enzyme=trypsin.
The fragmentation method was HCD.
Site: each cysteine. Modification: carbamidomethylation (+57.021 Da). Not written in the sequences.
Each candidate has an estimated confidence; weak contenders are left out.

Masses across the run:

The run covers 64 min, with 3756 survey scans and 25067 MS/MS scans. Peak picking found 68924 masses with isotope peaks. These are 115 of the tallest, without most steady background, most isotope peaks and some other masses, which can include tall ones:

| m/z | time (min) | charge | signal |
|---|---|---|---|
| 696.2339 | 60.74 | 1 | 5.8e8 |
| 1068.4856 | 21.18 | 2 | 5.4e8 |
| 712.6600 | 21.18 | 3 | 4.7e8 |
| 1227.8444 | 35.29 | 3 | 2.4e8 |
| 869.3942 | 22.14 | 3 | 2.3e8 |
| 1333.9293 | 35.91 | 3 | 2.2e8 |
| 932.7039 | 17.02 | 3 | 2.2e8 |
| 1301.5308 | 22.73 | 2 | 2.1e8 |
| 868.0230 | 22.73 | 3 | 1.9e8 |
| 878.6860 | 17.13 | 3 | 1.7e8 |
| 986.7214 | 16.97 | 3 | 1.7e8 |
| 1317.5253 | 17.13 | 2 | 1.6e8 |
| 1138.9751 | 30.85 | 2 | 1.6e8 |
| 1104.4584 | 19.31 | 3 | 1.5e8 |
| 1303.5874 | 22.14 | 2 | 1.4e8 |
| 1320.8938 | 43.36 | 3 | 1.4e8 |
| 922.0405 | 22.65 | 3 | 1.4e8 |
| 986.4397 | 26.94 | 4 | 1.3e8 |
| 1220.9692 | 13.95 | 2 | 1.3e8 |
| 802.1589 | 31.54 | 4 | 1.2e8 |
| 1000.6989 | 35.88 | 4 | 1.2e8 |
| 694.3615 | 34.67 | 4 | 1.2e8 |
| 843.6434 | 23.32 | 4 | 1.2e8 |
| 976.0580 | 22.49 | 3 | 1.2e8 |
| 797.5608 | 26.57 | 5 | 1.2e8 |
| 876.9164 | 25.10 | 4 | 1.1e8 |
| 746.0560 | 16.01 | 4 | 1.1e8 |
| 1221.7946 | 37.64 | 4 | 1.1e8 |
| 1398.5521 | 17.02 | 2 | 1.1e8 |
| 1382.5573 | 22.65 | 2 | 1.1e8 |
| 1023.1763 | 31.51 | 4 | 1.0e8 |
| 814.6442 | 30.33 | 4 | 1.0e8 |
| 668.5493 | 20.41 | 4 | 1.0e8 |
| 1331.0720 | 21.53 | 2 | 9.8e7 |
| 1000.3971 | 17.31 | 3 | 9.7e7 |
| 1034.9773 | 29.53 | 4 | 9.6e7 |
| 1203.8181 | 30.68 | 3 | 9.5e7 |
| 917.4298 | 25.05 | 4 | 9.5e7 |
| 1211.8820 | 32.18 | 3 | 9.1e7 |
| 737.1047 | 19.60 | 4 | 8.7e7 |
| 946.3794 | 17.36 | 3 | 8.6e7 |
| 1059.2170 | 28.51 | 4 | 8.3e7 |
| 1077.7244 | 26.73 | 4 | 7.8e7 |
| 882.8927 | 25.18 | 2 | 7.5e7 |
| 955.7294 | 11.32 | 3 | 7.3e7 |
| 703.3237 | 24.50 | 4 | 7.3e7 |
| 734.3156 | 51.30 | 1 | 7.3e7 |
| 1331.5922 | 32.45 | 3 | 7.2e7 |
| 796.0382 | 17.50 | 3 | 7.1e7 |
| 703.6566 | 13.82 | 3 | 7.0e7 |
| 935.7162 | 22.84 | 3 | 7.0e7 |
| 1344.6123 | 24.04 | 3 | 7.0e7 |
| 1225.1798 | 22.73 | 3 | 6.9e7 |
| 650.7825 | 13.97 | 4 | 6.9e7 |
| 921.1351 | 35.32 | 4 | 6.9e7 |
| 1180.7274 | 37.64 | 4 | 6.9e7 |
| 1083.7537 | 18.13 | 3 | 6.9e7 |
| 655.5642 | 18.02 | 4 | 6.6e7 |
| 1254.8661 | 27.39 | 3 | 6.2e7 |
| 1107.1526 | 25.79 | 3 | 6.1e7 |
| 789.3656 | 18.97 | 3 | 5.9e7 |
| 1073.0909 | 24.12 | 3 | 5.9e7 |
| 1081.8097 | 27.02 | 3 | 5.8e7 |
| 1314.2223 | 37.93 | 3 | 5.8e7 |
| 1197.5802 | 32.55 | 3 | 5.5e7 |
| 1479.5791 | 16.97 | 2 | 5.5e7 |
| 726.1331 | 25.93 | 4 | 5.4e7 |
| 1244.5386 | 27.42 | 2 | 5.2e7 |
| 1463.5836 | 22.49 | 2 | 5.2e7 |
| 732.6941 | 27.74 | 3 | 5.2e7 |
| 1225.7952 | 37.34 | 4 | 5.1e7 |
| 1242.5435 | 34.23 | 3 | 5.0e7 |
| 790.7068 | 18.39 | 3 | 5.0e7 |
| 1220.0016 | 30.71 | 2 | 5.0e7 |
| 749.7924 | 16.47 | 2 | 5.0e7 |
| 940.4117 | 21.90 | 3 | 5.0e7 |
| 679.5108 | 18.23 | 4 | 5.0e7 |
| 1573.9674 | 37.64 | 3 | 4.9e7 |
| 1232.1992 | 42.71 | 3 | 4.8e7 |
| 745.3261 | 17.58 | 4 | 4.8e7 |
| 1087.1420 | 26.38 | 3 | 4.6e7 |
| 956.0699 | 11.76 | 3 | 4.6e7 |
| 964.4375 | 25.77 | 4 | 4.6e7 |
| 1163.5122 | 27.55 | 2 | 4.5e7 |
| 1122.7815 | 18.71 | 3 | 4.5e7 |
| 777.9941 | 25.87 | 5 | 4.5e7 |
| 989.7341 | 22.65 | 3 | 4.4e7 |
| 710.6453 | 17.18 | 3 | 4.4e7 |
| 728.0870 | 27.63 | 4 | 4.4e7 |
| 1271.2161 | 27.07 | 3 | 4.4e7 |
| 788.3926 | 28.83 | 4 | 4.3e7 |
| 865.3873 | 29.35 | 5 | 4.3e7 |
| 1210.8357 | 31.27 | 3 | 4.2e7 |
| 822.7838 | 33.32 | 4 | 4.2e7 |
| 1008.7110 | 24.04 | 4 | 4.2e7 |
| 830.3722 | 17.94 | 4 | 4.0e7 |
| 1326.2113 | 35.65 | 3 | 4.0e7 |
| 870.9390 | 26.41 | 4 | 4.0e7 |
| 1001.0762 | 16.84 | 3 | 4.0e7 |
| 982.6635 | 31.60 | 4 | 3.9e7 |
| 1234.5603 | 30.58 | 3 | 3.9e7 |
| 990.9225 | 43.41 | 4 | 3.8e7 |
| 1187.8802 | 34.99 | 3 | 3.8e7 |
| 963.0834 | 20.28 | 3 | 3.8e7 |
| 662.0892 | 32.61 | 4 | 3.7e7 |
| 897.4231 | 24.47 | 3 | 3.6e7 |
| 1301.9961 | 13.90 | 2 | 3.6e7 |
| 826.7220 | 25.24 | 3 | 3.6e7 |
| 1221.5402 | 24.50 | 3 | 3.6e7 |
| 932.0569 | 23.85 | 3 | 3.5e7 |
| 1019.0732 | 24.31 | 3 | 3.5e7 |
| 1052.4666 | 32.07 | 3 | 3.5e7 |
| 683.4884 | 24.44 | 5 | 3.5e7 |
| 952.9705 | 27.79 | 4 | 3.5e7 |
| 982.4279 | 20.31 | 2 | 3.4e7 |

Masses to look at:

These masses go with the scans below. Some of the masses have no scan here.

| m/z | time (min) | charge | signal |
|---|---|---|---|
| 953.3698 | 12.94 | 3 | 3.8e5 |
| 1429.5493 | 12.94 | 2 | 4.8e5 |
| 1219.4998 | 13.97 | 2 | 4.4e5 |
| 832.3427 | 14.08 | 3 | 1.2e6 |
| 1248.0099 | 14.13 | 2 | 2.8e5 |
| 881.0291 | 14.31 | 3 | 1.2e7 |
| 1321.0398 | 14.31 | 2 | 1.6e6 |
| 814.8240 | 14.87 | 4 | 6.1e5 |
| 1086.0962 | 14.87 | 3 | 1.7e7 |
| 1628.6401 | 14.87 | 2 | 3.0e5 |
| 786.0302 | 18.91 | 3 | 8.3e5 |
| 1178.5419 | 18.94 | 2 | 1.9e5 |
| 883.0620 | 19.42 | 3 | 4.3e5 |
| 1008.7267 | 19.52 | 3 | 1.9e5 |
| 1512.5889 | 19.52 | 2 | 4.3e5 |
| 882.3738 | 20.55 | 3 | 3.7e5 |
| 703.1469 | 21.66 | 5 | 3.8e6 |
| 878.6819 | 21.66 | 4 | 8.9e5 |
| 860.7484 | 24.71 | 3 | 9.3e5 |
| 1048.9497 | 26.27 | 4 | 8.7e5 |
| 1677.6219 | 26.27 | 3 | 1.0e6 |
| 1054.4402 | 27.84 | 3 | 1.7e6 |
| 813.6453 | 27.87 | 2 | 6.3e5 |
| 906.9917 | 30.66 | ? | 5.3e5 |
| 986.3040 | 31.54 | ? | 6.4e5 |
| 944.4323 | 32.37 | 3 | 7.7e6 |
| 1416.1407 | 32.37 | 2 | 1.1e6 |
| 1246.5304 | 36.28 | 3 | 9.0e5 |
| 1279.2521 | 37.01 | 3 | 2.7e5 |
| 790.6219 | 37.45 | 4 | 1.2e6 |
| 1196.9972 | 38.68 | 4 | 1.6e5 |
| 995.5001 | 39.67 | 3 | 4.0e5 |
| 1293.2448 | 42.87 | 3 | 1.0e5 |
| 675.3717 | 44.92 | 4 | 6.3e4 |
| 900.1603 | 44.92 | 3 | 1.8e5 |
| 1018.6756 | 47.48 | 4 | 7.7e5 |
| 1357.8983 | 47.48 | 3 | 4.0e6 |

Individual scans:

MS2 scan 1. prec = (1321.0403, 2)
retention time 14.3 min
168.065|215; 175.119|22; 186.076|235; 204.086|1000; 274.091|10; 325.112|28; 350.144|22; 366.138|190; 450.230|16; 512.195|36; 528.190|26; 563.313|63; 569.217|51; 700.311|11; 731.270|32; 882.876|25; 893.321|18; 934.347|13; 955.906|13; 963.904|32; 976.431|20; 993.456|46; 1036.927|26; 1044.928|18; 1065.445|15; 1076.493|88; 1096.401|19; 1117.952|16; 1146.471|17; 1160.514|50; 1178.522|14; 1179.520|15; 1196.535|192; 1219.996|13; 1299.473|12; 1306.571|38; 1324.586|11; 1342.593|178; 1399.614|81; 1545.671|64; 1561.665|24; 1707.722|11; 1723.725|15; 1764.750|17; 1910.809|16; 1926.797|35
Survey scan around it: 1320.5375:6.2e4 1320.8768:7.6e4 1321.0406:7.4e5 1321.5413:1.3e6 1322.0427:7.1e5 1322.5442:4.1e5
Proposed sequence: N[Glycan:HexNAc5Hex3Fuc1]NSDISSTR [90%]
Ion assignments: ox HexNAc-2H2O 168.07, y1 175.12, ox HexNAc-H2O 186.08, ox HexNAc 204.09, ox HexHexNAc 366.14, y4 450.23, ox HexHexNAcFuc 512.20, ox Hex2HexNAc 528.19, y5 563.31, Y2^2 700.31, Y0 993.46, Y1 1196.54, Y1+Fuc 1342.59, Y2 1399.61, Y2+Fuc 1545.67, Y3 1561.67, Y4 1723.73

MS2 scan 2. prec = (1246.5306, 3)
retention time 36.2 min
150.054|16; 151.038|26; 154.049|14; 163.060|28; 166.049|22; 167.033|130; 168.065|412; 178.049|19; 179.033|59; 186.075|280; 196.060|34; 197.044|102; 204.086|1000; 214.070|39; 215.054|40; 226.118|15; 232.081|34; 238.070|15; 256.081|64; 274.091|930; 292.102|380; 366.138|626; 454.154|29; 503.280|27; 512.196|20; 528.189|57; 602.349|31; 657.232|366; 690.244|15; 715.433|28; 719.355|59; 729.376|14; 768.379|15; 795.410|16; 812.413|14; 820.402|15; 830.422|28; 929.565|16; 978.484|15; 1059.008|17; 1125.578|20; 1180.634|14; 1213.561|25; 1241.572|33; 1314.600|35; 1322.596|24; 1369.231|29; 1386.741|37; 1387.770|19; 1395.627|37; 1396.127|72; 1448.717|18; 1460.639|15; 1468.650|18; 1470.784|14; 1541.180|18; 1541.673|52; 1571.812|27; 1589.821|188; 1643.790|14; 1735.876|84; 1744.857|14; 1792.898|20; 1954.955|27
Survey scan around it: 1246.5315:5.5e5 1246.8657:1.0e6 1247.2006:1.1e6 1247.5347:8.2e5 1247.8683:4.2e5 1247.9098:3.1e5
Proposed sequence: EVN[Glycan:HexNAc4Hex5Fuc1NeuAc2]DTLLVNELK [90%]
Ion assignments: ox HexNAc-2H2O 168.07, ox HexNAc-H2O 186.08, ox HexNAc 204.09, ox NeuAc-H2O 274.09, ox NeuAc 292.10, ox HexHexNAc 366.14, y4 503.28, ox HexHexNAcFuc 512.20, ox Hex2HexNAc 528.19, y5 602.35, ox HexHexNAcNeuAc 657.23, y6 715.43, b7-NH3 768.38, Y1^2 795.41, y8 929.57, Y4^2 1059.01, Y0 1386.74, Y1 1589.82, Y1+Fuc 1735.88, Y2 1792.90, Y3 1954.96

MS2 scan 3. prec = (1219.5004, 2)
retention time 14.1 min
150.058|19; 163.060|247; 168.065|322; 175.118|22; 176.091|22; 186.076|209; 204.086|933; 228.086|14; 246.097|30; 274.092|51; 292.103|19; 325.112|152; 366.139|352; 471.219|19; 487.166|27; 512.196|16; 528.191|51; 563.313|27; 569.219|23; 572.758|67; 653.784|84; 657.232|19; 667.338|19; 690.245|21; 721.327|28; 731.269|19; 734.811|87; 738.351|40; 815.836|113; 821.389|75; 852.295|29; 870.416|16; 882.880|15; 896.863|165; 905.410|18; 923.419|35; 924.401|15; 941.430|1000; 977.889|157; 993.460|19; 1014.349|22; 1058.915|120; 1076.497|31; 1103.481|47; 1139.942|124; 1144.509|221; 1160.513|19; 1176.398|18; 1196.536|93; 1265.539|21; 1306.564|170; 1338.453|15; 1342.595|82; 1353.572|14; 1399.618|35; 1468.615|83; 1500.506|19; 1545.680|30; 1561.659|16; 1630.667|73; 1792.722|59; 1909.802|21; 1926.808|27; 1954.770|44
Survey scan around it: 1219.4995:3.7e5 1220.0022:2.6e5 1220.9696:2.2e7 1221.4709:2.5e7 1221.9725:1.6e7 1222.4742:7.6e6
Proposed sequence: NNSDISSTR plus an N-glycan near 1445 Da; its composition is open [90%]
Ion assignments: ox HexNAc-2H2O 168.07, y1 175.12, ox HexNAc-H2O 186.08, ox HexNAc 204.09, ox HexHexNAc 366.14, ox HexHexNAcFuc 512.20, ox Hex2HexNAc 528.19, y5 563.31, Y0 993.46, Y1 1196.54, Y1+Fuc 1342.60, Y2 1399.62, Y2+Fuc 1545.68, Y3 1561.66

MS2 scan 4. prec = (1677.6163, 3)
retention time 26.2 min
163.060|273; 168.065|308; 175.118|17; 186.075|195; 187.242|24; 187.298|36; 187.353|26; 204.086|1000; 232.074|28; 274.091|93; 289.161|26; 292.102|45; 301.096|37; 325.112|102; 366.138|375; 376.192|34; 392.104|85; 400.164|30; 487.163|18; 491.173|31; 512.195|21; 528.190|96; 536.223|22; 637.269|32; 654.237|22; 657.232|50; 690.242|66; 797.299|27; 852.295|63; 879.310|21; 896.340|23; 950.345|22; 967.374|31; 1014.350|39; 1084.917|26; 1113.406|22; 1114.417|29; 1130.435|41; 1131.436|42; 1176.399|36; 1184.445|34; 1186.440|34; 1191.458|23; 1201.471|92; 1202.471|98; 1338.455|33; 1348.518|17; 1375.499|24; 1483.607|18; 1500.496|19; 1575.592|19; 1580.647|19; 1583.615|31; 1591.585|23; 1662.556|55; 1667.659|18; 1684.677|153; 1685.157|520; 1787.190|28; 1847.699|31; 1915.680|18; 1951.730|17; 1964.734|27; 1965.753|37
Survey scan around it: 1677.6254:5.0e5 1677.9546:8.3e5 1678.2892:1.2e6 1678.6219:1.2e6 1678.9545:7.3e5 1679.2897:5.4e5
Proposed sequence: no reliable match

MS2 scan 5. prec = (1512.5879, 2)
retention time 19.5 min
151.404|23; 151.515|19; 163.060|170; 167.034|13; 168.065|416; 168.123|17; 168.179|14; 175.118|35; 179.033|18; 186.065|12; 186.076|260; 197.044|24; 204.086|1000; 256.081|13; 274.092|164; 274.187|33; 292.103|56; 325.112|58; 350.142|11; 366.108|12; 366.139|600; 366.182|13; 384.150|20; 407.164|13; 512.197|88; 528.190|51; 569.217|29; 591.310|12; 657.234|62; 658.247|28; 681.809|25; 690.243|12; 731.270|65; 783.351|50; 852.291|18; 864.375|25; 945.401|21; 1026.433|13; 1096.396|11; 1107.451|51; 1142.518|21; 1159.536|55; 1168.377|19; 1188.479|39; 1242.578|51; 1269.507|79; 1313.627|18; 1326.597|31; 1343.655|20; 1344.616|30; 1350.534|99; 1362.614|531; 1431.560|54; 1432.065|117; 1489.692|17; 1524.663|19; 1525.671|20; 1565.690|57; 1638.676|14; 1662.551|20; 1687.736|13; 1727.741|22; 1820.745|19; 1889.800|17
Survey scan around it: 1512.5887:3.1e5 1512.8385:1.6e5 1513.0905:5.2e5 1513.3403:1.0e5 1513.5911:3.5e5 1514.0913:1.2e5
Proposed sequence: YGYANTSEVR plus an N-glycan near 1865 Da; its composition is open [90%]
Ion assignments: ox HexNAc-2H2O 168.07, y1 175.12, ox HexNAc-H2O 186.08, ox HexNAc 204.09, y2 274.19, ox HexHexNAc 366.14, b3 384.15, ox Hex2HexNAc 528.19, y5 591.31, Y1^2 681.81, Y2^2 783.35, Y3^2 864.38, Y4^2 945.40, Y5^2 1026.43, Y0 1159.54, Y1 1362.61, Y2 1565.69, Y3 1727.74, Y4 1889.80

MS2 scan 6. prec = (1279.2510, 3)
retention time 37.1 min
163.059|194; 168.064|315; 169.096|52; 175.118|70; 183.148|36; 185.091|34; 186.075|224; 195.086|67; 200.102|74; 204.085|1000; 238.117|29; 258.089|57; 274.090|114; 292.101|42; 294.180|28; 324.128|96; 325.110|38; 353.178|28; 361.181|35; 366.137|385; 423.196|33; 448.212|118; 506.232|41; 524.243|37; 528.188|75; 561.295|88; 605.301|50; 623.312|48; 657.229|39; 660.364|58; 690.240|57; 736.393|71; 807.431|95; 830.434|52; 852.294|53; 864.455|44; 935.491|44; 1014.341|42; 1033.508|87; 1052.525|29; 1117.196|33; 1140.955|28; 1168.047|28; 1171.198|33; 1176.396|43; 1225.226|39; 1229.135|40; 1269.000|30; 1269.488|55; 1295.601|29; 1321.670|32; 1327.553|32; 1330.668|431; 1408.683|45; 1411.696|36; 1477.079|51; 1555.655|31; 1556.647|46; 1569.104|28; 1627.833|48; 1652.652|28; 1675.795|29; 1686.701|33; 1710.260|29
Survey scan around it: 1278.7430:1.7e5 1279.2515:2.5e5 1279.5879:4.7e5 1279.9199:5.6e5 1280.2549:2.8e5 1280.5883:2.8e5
Proposed sequence: GHEVTVLASSASILFDPNNSSALK plus an N-glycan near 1378 Da; its composition is open [90%]
Ion assignments: ox HexNAc-2H2O 168.06, ox HexNAc-H2O 186.08, b2 195.09, ox HexNAc 204.09, b3 324.13, ox HexHexNAc 366.14, b4 423.20, b5-H2O 506.23, b5 524.24, ox Hex2HexNAc 528.19, b6-H2O 605.30, b6 623.31, b7 736.39, b8 807.43, y8 830.43, b11 1052.53, Y5^3 1117.20, Y0^2 1229.14, Y1^2 1330.67, b16 1627.83

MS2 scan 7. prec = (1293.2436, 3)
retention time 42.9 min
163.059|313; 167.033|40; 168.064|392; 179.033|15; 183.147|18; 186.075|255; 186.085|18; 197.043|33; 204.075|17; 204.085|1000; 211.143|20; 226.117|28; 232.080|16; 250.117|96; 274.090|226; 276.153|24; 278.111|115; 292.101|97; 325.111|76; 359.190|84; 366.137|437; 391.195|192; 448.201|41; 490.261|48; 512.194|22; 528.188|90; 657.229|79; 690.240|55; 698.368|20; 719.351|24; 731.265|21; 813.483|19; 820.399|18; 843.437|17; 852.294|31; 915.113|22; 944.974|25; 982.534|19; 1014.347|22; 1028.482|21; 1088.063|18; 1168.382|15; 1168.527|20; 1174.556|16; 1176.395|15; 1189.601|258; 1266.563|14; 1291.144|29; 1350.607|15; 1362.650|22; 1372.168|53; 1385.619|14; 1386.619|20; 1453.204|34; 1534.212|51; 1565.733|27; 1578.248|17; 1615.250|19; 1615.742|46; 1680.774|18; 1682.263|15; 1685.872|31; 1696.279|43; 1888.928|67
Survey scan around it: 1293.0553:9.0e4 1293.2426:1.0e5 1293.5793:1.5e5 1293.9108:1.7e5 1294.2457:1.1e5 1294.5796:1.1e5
Proposed sequence: NYIVPILWLNETGTIGDEK, glycosylated (about 1703 Da of glycan, composition uncertain) [90%]
Ion assignments: ox HexNAc-2H2O 168.06, int. PI-CO 183.15, ox HexNAc-H2O 186.08, ox HexNAc 204.09, int. PI 211.14, a2 250.12, y2 276.15, b2 278.11, ox HexHexNAc 366.14, b3 391.20, y4 448.20, b4 490.26, ox Hex2HexNAc 528.19, y7 719.35, b7 813.48, y8 820.40, y15^2 843.44, Y3^3 915.11, b8-NH3 982.53, Y0^2 1088.06, Y1^2 1189.60, Y2^2 1291.14, y12 1362.65, Y3^2 1372.17, Y4^2 1453.20, Y5^2 1534.21, y15 1685.87

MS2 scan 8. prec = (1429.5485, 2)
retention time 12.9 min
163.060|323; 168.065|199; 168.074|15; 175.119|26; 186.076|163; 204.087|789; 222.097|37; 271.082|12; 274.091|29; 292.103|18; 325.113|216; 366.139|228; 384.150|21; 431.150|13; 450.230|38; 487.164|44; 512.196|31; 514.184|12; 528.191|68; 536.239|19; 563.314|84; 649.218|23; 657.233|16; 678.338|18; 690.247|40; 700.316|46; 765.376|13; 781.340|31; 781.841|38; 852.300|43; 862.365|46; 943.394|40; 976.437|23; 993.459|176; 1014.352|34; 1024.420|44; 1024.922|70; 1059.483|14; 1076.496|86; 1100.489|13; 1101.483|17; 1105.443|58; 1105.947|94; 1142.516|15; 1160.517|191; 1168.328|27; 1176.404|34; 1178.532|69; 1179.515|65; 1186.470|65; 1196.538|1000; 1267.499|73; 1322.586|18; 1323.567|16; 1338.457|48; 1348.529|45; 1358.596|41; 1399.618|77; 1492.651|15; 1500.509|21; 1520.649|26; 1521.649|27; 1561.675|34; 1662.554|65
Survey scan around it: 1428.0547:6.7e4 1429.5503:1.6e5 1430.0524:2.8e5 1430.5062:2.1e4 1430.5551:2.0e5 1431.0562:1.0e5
Proposed sequence: NNSDISSTR plus an N-glycan near 1865 Da; its composition is open [90%]
Ion assignments: ox HexNAc-2H2O 168.07, y1 175.12, ox HexNAc-H2O 186.08, ox HexNAc 204.09, ox HexHexNAc 366.14, b4 431.15, y4 450.23, ox Hex2HexNAc 528.19, y5 563.31, y6 678.34, Y2^2 700.32, y7 765.38, Y3^2 781.34, Y3^2 13C 781.84, Y4^2 862.37, Y5^2 943.39, Y0 993.46, Y1 1196.54, Y2 1399.62, Y3 1561.68

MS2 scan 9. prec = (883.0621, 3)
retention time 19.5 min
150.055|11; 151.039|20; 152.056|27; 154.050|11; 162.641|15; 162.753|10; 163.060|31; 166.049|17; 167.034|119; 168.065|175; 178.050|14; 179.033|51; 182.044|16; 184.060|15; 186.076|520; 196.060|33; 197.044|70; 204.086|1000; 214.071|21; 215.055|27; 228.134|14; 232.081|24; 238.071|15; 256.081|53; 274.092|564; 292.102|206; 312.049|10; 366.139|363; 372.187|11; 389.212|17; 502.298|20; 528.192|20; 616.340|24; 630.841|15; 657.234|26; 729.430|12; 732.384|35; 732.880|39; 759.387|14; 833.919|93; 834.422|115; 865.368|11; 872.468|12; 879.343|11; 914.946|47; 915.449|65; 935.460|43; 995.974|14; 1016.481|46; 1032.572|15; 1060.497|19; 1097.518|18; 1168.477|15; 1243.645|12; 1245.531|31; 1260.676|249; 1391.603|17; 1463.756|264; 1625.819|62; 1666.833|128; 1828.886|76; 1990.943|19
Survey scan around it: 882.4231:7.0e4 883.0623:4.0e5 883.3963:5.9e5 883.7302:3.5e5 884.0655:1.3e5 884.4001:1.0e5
Proposed sequence: VETTTLNIQNK plus O-linked sugar of composition HexNAc3Hex3NeuAc1 (+1386.492 Da), site not determined [90%]
Ion assignments: ox HexNAc-2H2O 168.07, ox HexNAc-H2O 186.08, ox HexNAc 204.09, int. LN 228.13, ox NeuAc-H2O 274.09, ox NeuAc 292.10, ox HexHexNAc 366.14, y3-NH3 372.19, y3 389.21, y4 502.30, ox Hex2HexNAc 528.19, y5 616.34, Y0^2 630.84, ox HexHexNAcNeuAc 657.23, y6 729.43, Y1^2 732.38, Y1^2 13C 732.88, b7 759.39, b8 872.47, y9 1032.57, Y0 1260.68, Y1 1463.76

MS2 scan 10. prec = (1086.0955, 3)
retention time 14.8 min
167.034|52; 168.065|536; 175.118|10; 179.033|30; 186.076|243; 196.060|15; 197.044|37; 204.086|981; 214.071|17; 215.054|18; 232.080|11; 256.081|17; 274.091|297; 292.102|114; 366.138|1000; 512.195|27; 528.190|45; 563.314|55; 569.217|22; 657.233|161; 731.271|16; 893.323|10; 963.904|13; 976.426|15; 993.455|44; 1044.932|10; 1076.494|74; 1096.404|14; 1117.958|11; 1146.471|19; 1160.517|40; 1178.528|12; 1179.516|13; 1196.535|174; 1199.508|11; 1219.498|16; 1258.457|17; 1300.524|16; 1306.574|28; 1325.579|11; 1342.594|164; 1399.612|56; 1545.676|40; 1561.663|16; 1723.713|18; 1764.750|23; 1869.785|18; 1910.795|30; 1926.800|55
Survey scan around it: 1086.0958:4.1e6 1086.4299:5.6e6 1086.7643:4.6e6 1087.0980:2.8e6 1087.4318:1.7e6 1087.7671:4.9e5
Proposed sequence: N[Glycan:HexNAc5Hex5Fuc1NeuAc1]NSDISSTR [90%]
Ion assignments: ox HexNAc-2H2O 168.07, y1 175.12, ox HexNAc-H2O 186.08, ox HexNAc 204.09, ox NeuAc-H2O 274.09, ox NeuAc 292.10, ox HexHexNAc 366.14, ox HexHexNAcFuc 512.20, ox Hex2HexNAc 528.19, y5 563.31, ox HexHexNAcNeuAc 657.23, Y0 993.46, Y1 1196.54, Y1+Fuc 1342.59, Y2 1399.61, Y2+Fuc 1545.68, Y3 1561.66, Y4 1723.71

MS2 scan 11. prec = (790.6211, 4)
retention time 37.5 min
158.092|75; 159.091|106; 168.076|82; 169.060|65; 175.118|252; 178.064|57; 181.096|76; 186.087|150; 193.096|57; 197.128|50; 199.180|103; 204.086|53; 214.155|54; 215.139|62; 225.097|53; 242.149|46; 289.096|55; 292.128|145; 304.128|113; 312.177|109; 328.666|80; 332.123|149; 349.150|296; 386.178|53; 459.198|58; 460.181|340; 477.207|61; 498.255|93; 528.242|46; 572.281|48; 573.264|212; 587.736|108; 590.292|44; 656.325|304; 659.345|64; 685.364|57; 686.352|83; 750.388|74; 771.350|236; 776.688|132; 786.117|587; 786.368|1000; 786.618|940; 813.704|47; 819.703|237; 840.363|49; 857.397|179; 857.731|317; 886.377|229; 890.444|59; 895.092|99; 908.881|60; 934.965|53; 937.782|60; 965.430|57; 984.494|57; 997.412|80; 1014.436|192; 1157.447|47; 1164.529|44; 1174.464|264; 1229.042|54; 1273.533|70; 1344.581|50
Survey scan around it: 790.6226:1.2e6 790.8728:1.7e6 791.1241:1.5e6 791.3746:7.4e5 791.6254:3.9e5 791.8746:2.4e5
Proposed sequence: QGYQLIEGNQVLHSFTAVCQDDGTWHR [99%]
Ion assignments: a2 158.09, immonium W 159.09, b2-H2O 168.08, b2-NH3 169.06, y1 175.12, b2 186.09, int. QL-CO 214.16, int. HS 225.10, int. QL 242.15, int. CQ 289.10, int. YQ 292.13, y2 312.18, y5^2 328.67, b3-NH3 332.12, b3 349.15, y6^2 386.18, b4-H2O 459.20, b4-NH3 460.18, b4 477.21, y3 498.26, b5-H2O 572.28, b5-NH3 573.26, y9^2 587.74, b5 590.29, y5 656.33, b6-H2O 685.36, b6-NH3 686.35, y6 771.35, y20^3 776.69, p-H2O^4 786.12, p-NH3^4 786.37, p-NH3^4 13C 786.62, y21^3 819.70, y14^2 840.36, y22^3 857.40, y22^3 13C 857.73, y7 886.38, y23^3 895.09, b17-H2O^2 934.97, y24^3 937.78, y16^2 965.43, b18-H2O^2 984.49, y8-NH3 997.41, y8 1014.44, y9-NH3 1157.45, y20^2 1164.53, y9 1174.46, y21^2 1229.04, y10 1273.53, y11 1344.58

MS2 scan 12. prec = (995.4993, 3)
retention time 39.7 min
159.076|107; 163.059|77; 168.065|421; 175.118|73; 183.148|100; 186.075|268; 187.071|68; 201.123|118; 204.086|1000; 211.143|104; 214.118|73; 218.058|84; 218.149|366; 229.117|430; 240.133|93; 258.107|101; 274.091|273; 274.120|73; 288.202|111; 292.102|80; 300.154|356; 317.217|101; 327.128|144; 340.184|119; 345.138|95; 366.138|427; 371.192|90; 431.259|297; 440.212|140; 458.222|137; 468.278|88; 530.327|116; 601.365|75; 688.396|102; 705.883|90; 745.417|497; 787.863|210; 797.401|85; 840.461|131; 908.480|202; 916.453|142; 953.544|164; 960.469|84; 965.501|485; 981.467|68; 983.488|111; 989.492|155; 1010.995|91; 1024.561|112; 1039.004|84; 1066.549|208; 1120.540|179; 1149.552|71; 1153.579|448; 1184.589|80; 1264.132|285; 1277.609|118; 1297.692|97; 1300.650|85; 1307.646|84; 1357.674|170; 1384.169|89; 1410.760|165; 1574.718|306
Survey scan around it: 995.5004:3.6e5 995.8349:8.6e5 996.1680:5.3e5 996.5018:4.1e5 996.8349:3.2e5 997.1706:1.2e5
Proposed sequence: IDAASPLEKVCLIGCGFSTGYGSAVNVAK [99%]
Ion assignments: int. AS 159.08, int. PL-CO 183.15, int. DA 187.07, a2 201.12, int. PL 211.14, int. VN 214.12, int. GC 218.06, y2 218.15, b2 229.12, int. DAA 258.11, int. CL 274.12, b3 300.15, y3 317.22, int. PLE 340.18, int. DAAS 345.14, b4 371.19, y4 431.26, b5-H2O 440.21, b5 458.22, int. PLEK 468.28, y5 530.33, y6 601.37, y7 688.40, b13^2 705.88, y8 745.42, y16^2 787.86, b8 797.40, y9 908.48, b17^2 916.45, y10 965.50, p-H2O^3 989.49, b10 1024.56, b20^2 1039.00, y11 1066.55, b21^2 1120.54, y12 1153.58, b11 1184.59, y24^2 1264.13, b25^2 1277.61, y13 1300.65, y25^2 1307.65, y14 1357.67, b27^2 1384.17, b13 1410.76, y16 1574.72

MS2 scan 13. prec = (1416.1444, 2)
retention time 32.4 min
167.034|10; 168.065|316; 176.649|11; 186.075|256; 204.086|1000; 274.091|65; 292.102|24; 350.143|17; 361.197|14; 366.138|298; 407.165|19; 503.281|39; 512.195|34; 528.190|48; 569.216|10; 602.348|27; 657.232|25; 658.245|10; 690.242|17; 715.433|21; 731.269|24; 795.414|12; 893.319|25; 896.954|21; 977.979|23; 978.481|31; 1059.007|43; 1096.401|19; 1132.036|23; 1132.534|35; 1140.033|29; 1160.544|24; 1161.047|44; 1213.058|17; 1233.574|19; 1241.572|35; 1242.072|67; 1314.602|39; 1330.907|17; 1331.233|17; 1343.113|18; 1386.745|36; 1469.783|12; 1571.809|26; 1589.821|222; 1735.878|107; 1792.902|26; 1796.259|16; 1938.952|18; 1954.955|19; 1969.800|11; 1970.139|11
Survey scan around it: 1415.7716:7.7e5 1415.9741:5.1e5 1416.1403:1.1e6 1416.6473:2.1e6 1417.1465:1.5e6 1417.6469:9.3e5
Proposed sequence: EVNDTLLVNELK carrying about 1445 Da of N-glycan of unsettled composition [90%]
Ion assignments: ox HexNAc-2H2O 168.07, ox HexNAc-H2O 186.08, ox HexNAc 204.09, ox HexHexNAc 366.14, y4 503.28, ox HexHexNAcFuc 512.20, ox Hex2HexNAc 528.19, y5 602.35, y6 715.43, Y1^2 795.41, Y2^2 896.95, Y3^2 977.98, Y3^2 13C 978.48, Y4^2 1059.01, Y5^2 1140.03, Y0 1386.75, Y1 1589.82, Y1+Fuc 1735.88, Y2 1792.90, Y2+Fuc 1938.95, Y3 1954.96

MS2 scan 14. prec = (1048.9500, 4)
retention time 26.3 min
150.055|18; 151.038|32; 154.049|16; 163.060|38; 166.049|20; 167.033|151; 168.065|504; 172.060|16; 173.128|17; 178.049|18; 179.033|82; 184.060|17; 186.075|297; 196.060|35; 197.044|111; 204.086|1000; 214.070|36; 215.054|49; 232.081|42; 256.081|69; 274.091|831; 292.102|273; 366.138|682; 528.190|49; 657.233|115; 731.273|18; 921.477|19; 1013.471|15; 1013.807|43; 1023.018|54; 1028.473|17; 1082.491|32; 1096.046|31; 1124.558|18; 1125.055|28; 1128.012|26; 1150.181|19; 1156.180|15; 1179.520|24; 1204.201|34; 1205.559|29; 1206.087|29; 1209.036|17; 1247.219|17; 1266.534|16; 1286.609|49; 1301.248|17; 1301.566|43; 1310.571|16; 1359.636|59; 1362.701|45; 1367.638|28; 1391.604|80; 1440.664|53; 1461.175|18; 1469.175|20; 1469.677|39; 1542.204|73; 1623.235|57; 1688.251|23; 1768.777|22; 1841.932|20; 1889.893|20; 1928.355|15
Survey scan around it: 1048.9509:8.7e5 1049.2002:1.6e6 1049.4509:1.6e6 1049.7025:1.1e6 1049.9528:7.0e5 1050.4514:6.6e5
Proposed sequence: none found

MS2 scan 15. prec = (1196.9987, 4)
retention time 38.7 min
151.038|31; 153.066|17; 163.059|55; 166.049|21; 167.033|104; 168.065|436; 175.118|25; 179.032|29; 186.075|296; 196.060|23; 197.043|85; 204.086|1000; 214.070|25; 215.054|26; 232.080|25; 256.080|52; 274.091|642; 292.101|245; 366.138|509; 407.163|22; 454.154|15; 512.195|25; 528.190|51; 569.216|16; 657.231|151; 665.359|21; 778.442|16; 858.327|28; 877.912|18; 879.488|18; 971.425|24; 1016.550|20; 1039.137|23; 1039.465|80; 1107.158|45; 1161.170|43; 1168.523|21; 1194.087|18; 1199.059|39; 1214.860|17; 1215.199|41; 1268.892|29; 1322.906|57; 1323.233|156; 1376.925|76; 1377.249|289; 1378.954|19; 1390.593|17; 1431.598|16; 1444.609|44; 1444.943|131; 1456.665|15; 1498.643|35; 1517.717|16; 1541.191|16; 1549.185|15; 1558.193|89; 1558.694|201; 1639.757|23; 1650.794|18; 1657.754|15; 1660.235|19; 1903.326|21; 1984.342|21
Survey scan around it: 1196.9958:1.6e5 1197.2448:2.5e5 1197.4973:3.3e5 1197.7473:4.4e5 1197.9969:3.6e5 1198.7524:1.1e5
Proposed sequence: DAQQDYHLEYAMENSTHTIIEFTR carrying about 1873 Da of N-glycan of unsettled composition [90%]
Ion assignments: ox HexNAc-2H2O 168.07, y1 175.12, ox HexNAc-H2O 186.08, ox HexNAc 204.09, ox NeuAc-H2O 274.09, ox NeuAc 292.10, ox HexHexNAc 366.14, ox Hex2HexNAc 528.19, ox HexHexNAcNeuAc 657.23, y5 665.36, y6 778.44, b7 858.33, y7 879.49, b8 971.43, y8 1016.55, Y1^3 1039.14, Y1^3 13C 1039.47, Y4^3 1214.86, Y4^3 13C 1215.20, Y0^2 1456.67, Y1^2 1558.19, Y1^2 13C 1558.69

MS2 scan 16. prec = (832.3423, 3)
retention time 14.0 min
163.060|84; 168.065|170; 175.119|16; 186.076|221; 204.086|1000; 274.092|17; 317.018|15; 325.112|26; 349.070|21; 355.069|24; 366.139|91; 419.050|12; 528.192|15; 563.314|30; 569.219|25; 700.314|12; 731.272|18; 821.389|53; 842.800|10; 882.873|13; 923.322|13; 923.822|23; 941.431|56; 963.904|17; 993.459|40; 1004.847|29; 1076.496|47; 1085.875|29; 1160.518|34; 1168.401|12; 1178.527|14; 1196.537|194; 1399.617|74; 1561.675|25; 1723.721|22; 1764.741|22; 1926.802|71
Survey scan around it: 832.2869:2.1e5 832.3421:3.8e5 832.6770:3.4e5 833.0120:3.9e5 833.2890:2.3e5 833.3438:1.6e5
Proposed sequence: N[Glycan:HexNAc5Hex3]NSDISSTR [90%]
Ion assignments: ox HexNAc-2H2O 168.07, y1 175.12, ox HexNAc-H2O 186.08, ox HexNAc 204.09, ox HexHexNAc 366.14, ox Hex2HexNAc 528.19, y5 563.31, Y2^2 700.31, Y0 993.46, Y1 1196.54, Y2 1399.62, Y3 1561.68, Y4 1723.72

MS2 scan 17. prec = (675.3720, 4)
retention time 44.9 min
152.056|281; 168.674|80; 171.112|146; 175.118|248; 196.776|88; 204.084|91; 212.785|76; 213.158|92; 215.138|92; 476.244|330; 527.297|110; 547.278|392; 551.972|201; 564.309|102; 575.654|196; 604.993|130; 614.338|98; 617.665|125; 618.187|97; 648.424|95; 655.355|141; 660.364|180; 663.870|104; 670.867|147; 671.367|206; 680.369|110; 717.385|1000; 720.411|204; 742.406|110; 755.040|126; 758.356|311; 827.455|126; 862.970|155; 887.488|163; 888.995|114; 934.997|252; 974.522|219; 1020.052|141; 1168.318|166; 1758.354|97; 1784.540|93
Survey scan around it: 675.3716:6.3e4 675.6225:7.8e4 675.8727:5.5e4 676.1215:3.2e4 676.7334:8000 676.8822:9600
Proposed sequence: [Acetyl]-AAACRSVKGLVAVITGGASGLGLATAER [90%]
Ion assignments: int. GL 171.11, y1 175.12, int. LV 213.16, int. IT 215.14, y4 476.24, y5 547.28, b17^3 551.97, b18^3 575.65, y6 660.36, p-H2O^4 670.87, b22^3 680.37, y7 717.39, b7 758.36, b17^2 827.46, b18^2 862.97, y9 887.49, b20^2 935.00, y10 974.52, b22^2 1020.05

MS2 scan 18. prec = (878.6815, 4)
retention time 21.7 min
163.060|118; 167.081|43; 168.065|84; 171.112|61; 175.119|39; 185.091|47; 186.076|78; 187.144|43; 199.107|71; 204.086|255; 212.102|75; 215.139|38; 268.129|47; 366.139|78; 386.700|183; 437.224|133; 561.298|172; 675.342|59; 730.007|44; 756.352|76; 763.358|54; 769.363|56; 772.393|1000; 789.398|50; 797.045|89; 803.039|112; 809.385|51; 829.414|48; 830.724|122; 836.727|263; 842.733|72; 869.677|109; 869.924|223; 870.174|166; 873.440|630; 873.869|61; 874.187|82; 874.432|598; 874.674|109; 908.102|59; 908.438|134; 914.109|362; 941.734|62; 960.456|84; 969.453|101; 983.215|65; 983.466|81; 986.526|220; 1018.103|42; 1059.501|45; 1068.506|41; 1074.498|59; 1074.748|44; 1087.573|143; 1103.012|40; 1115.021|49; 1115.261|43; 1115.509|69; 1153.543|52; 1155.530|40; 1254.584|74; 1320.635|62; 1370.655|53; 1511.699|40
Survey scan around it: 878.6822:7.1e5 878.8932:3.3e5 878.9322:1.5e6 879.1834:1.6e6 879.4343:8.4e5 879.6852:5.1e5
Proposed sequence: TPTSLHSHTSSTHHPEVTPTSTTTITPNPTSTR [90%]
Ion assignments: a2 171.11, y1 175.12, int. TI-CO 187.14, b2 199.11, int. PN 212.10, int. TI 215.14, y7^2 386.70, y8^2 437.22, y5 561.30, y6 675.34, b14^2 756.35, y7 772.39, y16-H2O^2 829.41, b24^3 842.73, y8 873.44, b26^3 914.11, b18-H2O^2 960.46, b18^2 969.45, y9 986.53, b20-H2O^2 1059.50, b20^2 1068.51, y10 1087.57, b21-H2O^2 1103.01, b22-H2O^2 1153.54, b24-H2O^2 1254.58, b26^2 1370.66, b14 1511.70

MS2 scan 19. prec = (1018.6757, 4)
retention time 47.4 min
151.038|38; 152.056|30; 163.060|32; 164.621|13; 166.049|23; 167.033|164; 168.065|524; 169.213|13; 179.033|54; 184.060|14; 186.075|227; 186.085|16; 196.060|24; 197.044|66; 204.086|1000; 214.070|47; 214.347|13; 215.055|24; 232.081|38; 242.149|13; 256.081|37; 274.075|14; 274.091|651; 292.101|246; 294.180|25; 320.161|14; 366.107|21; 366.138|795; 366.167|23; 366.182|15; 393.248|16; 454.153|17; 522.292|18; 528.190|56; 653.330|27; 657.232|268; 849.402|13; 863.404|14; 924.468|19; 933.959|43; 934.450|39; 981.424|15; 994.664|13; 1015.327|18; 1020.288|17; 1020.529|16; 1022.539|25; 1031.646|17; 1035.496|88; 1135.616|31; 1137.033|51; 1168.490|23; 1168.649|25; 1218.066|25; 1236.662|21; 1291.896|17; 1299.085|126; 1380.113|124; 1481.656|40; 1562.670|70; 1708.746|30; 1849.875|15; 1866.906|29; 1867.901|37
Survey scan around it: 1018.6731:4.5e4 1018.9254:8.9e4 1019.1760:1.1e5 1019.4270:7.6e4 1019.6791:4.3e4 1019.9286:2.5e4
Proposed sequence: LGACN[Glycan:HexNAc4Hex5NeuAc2]DTLQQLMEVFK [90%]
Ion assignments: ox HexNAc-2H2O 168.07, ox HexNAc-H2O 186.08, ox HexNAc 204.09, b3 242.15, ox NeuAc-H2O 274.09, ox NeuAc 292.10, y2 294.18, ox HexHexNAc 366.14, y3 393.25, y4 522.29, ox Hex2HexNAc 528.19, y5 653.33, ox HexHexNAcNeuAc 657.23, Y0^2 933.96, y8 1022.54, Y1^2 1035.50, y9 1135.62, Y2^2 1137.03, Y3^2 1218.07, y10 1236.66, Y4^2 1299.09, Y5^2 1380.11, Y0 1866.91, Y0 13C 1867.90

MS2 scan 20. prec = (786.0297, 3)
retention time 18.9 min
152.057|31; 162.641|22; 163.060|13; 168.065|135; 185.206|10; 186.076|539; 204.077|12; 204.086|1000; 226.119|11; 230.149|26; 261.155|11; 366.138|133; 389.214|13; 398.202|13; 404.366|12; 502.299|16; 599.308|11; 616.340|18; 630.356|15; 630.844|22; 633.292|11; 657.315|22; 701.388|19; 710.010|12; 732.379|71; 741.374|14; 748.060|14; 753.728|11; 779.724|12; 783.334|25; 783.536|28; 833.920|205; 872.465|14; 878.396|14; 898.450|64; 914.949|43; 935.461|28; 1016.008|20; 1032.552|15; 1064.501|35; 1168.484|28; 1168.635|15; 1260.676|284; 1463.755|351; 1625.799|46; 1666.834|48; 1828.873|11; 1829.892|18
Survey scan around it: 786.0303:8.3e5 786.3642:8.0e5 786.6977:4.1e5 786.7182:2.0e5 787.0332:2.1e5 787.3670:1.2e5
Proposed sequence: VETTTLNIQNK and O-linked sugar of composition HexNAc3Hex3 (+1095.397 Da), position not fixed by the fragments [90%]
Ion assignments: ox HexNAc-2H2O 168.07, ox HexNAc-H2O 186.08, ox HexNAc 204.09, y2 261.16, ox HexHexNAc 366.14, y3 389.21, y4 502.30, y5-NH3 599.31, y5 616.34, Y0^2 630.84, Y1^2 732.38, b7-H2O 741.37, b8 872.47, y9 1032.55, Y0 1260.68, Y1 1463.76

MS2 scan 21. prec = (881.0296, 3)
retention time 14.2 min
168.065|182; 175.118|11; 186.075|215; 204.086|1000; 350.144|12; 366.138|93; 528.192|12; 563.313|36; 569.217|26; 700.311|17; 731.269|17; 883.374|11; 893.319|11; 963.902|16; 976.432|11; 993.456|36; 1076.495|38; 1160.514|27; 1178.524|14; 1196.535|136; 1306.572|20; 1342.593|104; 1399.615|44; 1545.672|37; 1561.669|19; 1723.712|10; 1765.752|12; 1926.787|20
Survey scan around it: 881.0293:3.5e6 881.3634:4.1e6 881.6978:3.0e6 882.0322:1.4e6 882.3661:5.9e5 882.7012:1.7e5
Proposed sequence: N[Glycan:HexNAc5Hex3Fuc1]NSDISSTR [90%]
Ion assignments: ox HexNAc-2H2O 168.07, y1 175.12, ox HexNAc-H2O 186.08, ox HexNAc 204.09, ox HexHexNAc 366.14, ox Hex2HexNAc 528.19, y5 563.31, Y2^2 700.31, Y0 993.46, Y1 1196.54, Y1+Fuc 1342.59, Y2 1399.62, Y2+Fuc 1545.67, Y3 1561.67, Y4 1723.71

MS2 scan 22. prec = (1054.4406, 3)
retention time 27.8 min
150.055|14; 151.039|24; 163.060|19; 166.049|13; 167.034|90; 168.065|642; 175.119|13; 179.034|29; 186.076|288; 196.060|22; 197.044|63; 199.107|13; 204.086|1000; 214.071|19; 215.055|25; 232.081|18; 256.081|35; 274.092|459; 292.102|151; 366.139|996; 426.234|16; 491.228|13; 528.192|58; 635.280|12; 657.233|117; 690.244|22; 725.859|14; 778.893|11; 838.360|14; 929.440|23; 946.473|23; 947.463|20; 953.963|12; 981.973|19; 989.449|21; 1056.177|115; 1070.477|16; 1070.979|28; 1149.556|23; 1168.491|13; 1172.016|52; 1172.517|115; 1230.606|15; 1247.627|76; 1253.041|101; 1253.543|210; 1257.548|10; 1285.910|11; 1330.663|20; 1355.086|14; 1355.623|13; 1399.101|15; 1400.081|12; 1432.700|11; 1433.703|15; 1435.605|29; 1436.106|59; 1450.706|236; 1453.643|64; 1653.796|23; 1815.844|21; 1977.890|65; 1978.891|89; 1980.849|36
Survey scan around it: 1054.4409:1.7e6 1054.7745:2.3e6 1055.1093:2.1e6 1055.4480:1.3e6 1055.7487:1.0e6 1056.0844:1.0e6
Proposed sequence: TSIPTINMEN[Glycan:HexNAc4Hex5NeuAc1]K [90%]
Ion assignments: ox HexNAc-2H2O 168.07, ox HexNAc-H2O 186.08, int. PT 199.11, ox HexNAc 204.09, ox NeuAc-H2O 274.09, ox NeuAc 292.10, ox HexHexNAc 366.14, int. PTIN 426.23, ox Hex2HexNAc 528.19, y5 635.28, ox HexHexNAcNeuAc 657.23, Y1^2 725.86, y8-NH3 929.44, y8 946.47, Y4^2 989.45, Y5^2 1070.48, Y5^2 13C 1070.98, Y0 1247.63, Y1 1450.71, Y2 1653.80, Y3 1815.84, Y4 1977.89, Y4 13C 1978.89

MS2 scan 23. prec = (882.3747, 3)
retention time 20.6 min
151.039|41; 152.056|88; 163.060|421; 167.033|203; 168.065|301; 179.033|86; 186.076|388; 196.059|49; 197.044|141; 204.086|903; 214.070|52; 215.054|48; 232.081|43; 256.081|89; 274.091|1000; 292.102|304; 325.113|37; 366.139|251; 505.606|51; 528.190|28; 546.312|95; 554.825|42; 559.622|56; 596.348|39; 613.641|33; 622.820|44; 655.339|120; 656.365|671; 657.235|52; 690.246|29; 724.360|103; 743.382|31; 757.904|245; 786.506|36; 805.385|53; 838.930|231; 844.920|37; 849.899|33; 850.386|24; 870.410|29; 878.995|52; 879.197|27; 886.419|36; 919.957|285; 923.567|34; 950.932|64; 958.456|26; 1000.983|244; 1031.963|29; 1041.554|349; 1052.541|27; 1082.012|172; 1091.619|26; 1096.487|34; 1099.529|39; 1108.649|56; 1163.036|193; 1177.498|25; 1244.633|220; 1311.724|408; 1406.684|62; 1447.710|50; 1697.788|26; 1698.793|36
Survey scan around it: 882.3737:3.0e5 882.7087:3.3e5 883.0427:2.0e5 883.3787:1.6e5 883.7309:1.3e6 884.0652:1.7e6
Proposed sequence: no peptide assigned

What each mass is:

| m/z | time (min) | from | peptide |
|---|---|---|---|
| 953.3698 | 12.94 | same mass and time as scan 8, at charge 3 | NNSDISSTR carrying about 1865 Da of N-glycan of unsettled composition |
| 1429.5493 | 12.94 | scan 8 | NNSDISSTR plus an N-glycan near 1865 Da; its composition is open |
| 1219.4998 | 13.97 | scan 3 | NNSDISSTR, glycosylated (about 1445 Da of glycan, composition uncertain) |
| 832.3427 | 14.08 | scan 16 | N[Glycan:HexNAc5Hex3]NSDISSTR |
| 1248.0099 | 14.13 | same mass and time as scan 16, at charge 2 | N[Glycan:HexNAc5Hex3]NSDISSTR |
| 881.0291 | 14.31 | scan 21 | N[Glycan:HexNAc5Hex3Fuc1]NSDISSTR |
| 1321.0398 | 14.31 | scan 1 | N[Glycan:HexNAc5Hex3Fuc1]NSDISSTR |
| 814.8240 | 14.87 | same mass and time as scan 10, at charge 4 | N[Glycan:HexNAc5Hex5Fuc1NeuAc1]NSDISSTR |
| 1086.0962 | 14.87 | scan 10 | N[Glycan:HexNAc5Hex5Fuc1NeuAc1]NSDISSTR |
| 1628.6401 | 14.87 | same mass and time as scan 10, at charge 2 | N[Glycan:HexNAc5Hex5Fuc1NeuAc1]NSDISSTR |
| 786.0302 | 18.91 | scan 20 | VETTTLNIQNK + O-linked sugar of composition HexNAc3Hex3 (+1095.397 Da) (site open) |
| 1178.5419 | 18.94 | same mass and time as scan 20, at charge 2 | VETTTLNIQNK with O-linked sugar of composition HexNAc3Hex3 (+1095.397 Da); the site is not settled |
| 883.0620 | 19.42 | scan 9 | VETTTLNIQNK + O-linked sugar of composition HexNAc3Hex3NeuAc1 (+1386.492 Da) (site open) |
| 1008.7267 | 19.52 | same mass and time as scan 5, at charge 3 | YGYANTSEVR plus an N-glycan near 1865 Da; its composition is open |
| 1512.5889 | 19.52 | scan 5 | YGYANTSEVR carrying about 1865 Da of N-glycan of unsettled composition |
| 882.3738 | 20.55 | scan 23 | no label |
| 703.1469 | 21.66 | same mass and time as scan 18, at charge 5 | TPTSLHSHTSSTHHPEVTPTSTTTITPNPTSTR |
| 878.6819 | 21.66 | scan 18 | TPTSLHSHTSSTHHPEVTPTSTTTITPNPTSTR |
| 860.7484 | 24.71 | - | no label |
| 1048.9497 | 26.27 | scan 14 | no label |
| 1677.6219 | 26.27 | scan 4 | no label |
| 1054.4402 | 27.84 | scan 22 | TSIPTINMEN[Glycan:HexNAc4Hex5NeuAc1]K |
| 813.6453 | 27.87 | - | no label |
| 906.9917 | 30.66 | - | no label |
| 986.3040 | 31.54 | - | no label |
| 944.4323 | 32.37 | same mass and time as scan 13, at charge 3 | EVNDTLLVNELK plus an N-glycan near 1445 Da; its composition is open |
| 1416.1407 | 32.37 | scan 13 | EVNDTLLVNELK carrying about 1445 Da of N-glycan of unsettled composition |
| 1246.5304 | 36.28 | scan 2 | EVN[Glycan:HexNAc4Hex5Fuc1NeuAc2]DTLLVNELK |
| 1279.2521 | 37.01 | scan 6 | GHEVTVLASSASILFDPNNSSALK plus an N-glycan near 1378 Da; its composition is open |
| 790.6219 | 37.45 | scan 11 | QGYQLIEGNQVLHSFTAVCQDDGTWHR |
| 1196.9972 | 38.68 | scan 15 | DAQQDYHLEYAMENSTHTIIEFTR with an N-glycan of about 1873 Da, composition not settled |
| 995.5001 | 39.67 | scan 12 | IDAASPLEKVCLIGCGFSTGYGSAVNVAK |
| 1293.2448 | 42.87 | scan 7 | NYIVPILWLNETGTIGDEK with an N-glycan of about 1703 Da, composition not settled |
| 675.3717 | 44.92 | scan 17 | [Acetyl]-AAACRSVKGLVAVITGGASGLGLATAER |
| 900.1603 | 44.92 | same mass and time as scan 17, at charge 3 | [Acetyl]-AAACRSVKGLVAVITGGASGLGLATAER |
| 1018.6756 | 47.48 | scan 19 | LGACN[Glycan:HexNAc4Hex5NeuAc2]DTLQQLMEVFK |
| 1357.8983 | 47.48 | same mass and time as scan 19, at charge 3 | LGACN[Glycan:HexNAc4Hex5NeuAc2]DTLQQLMEVFK |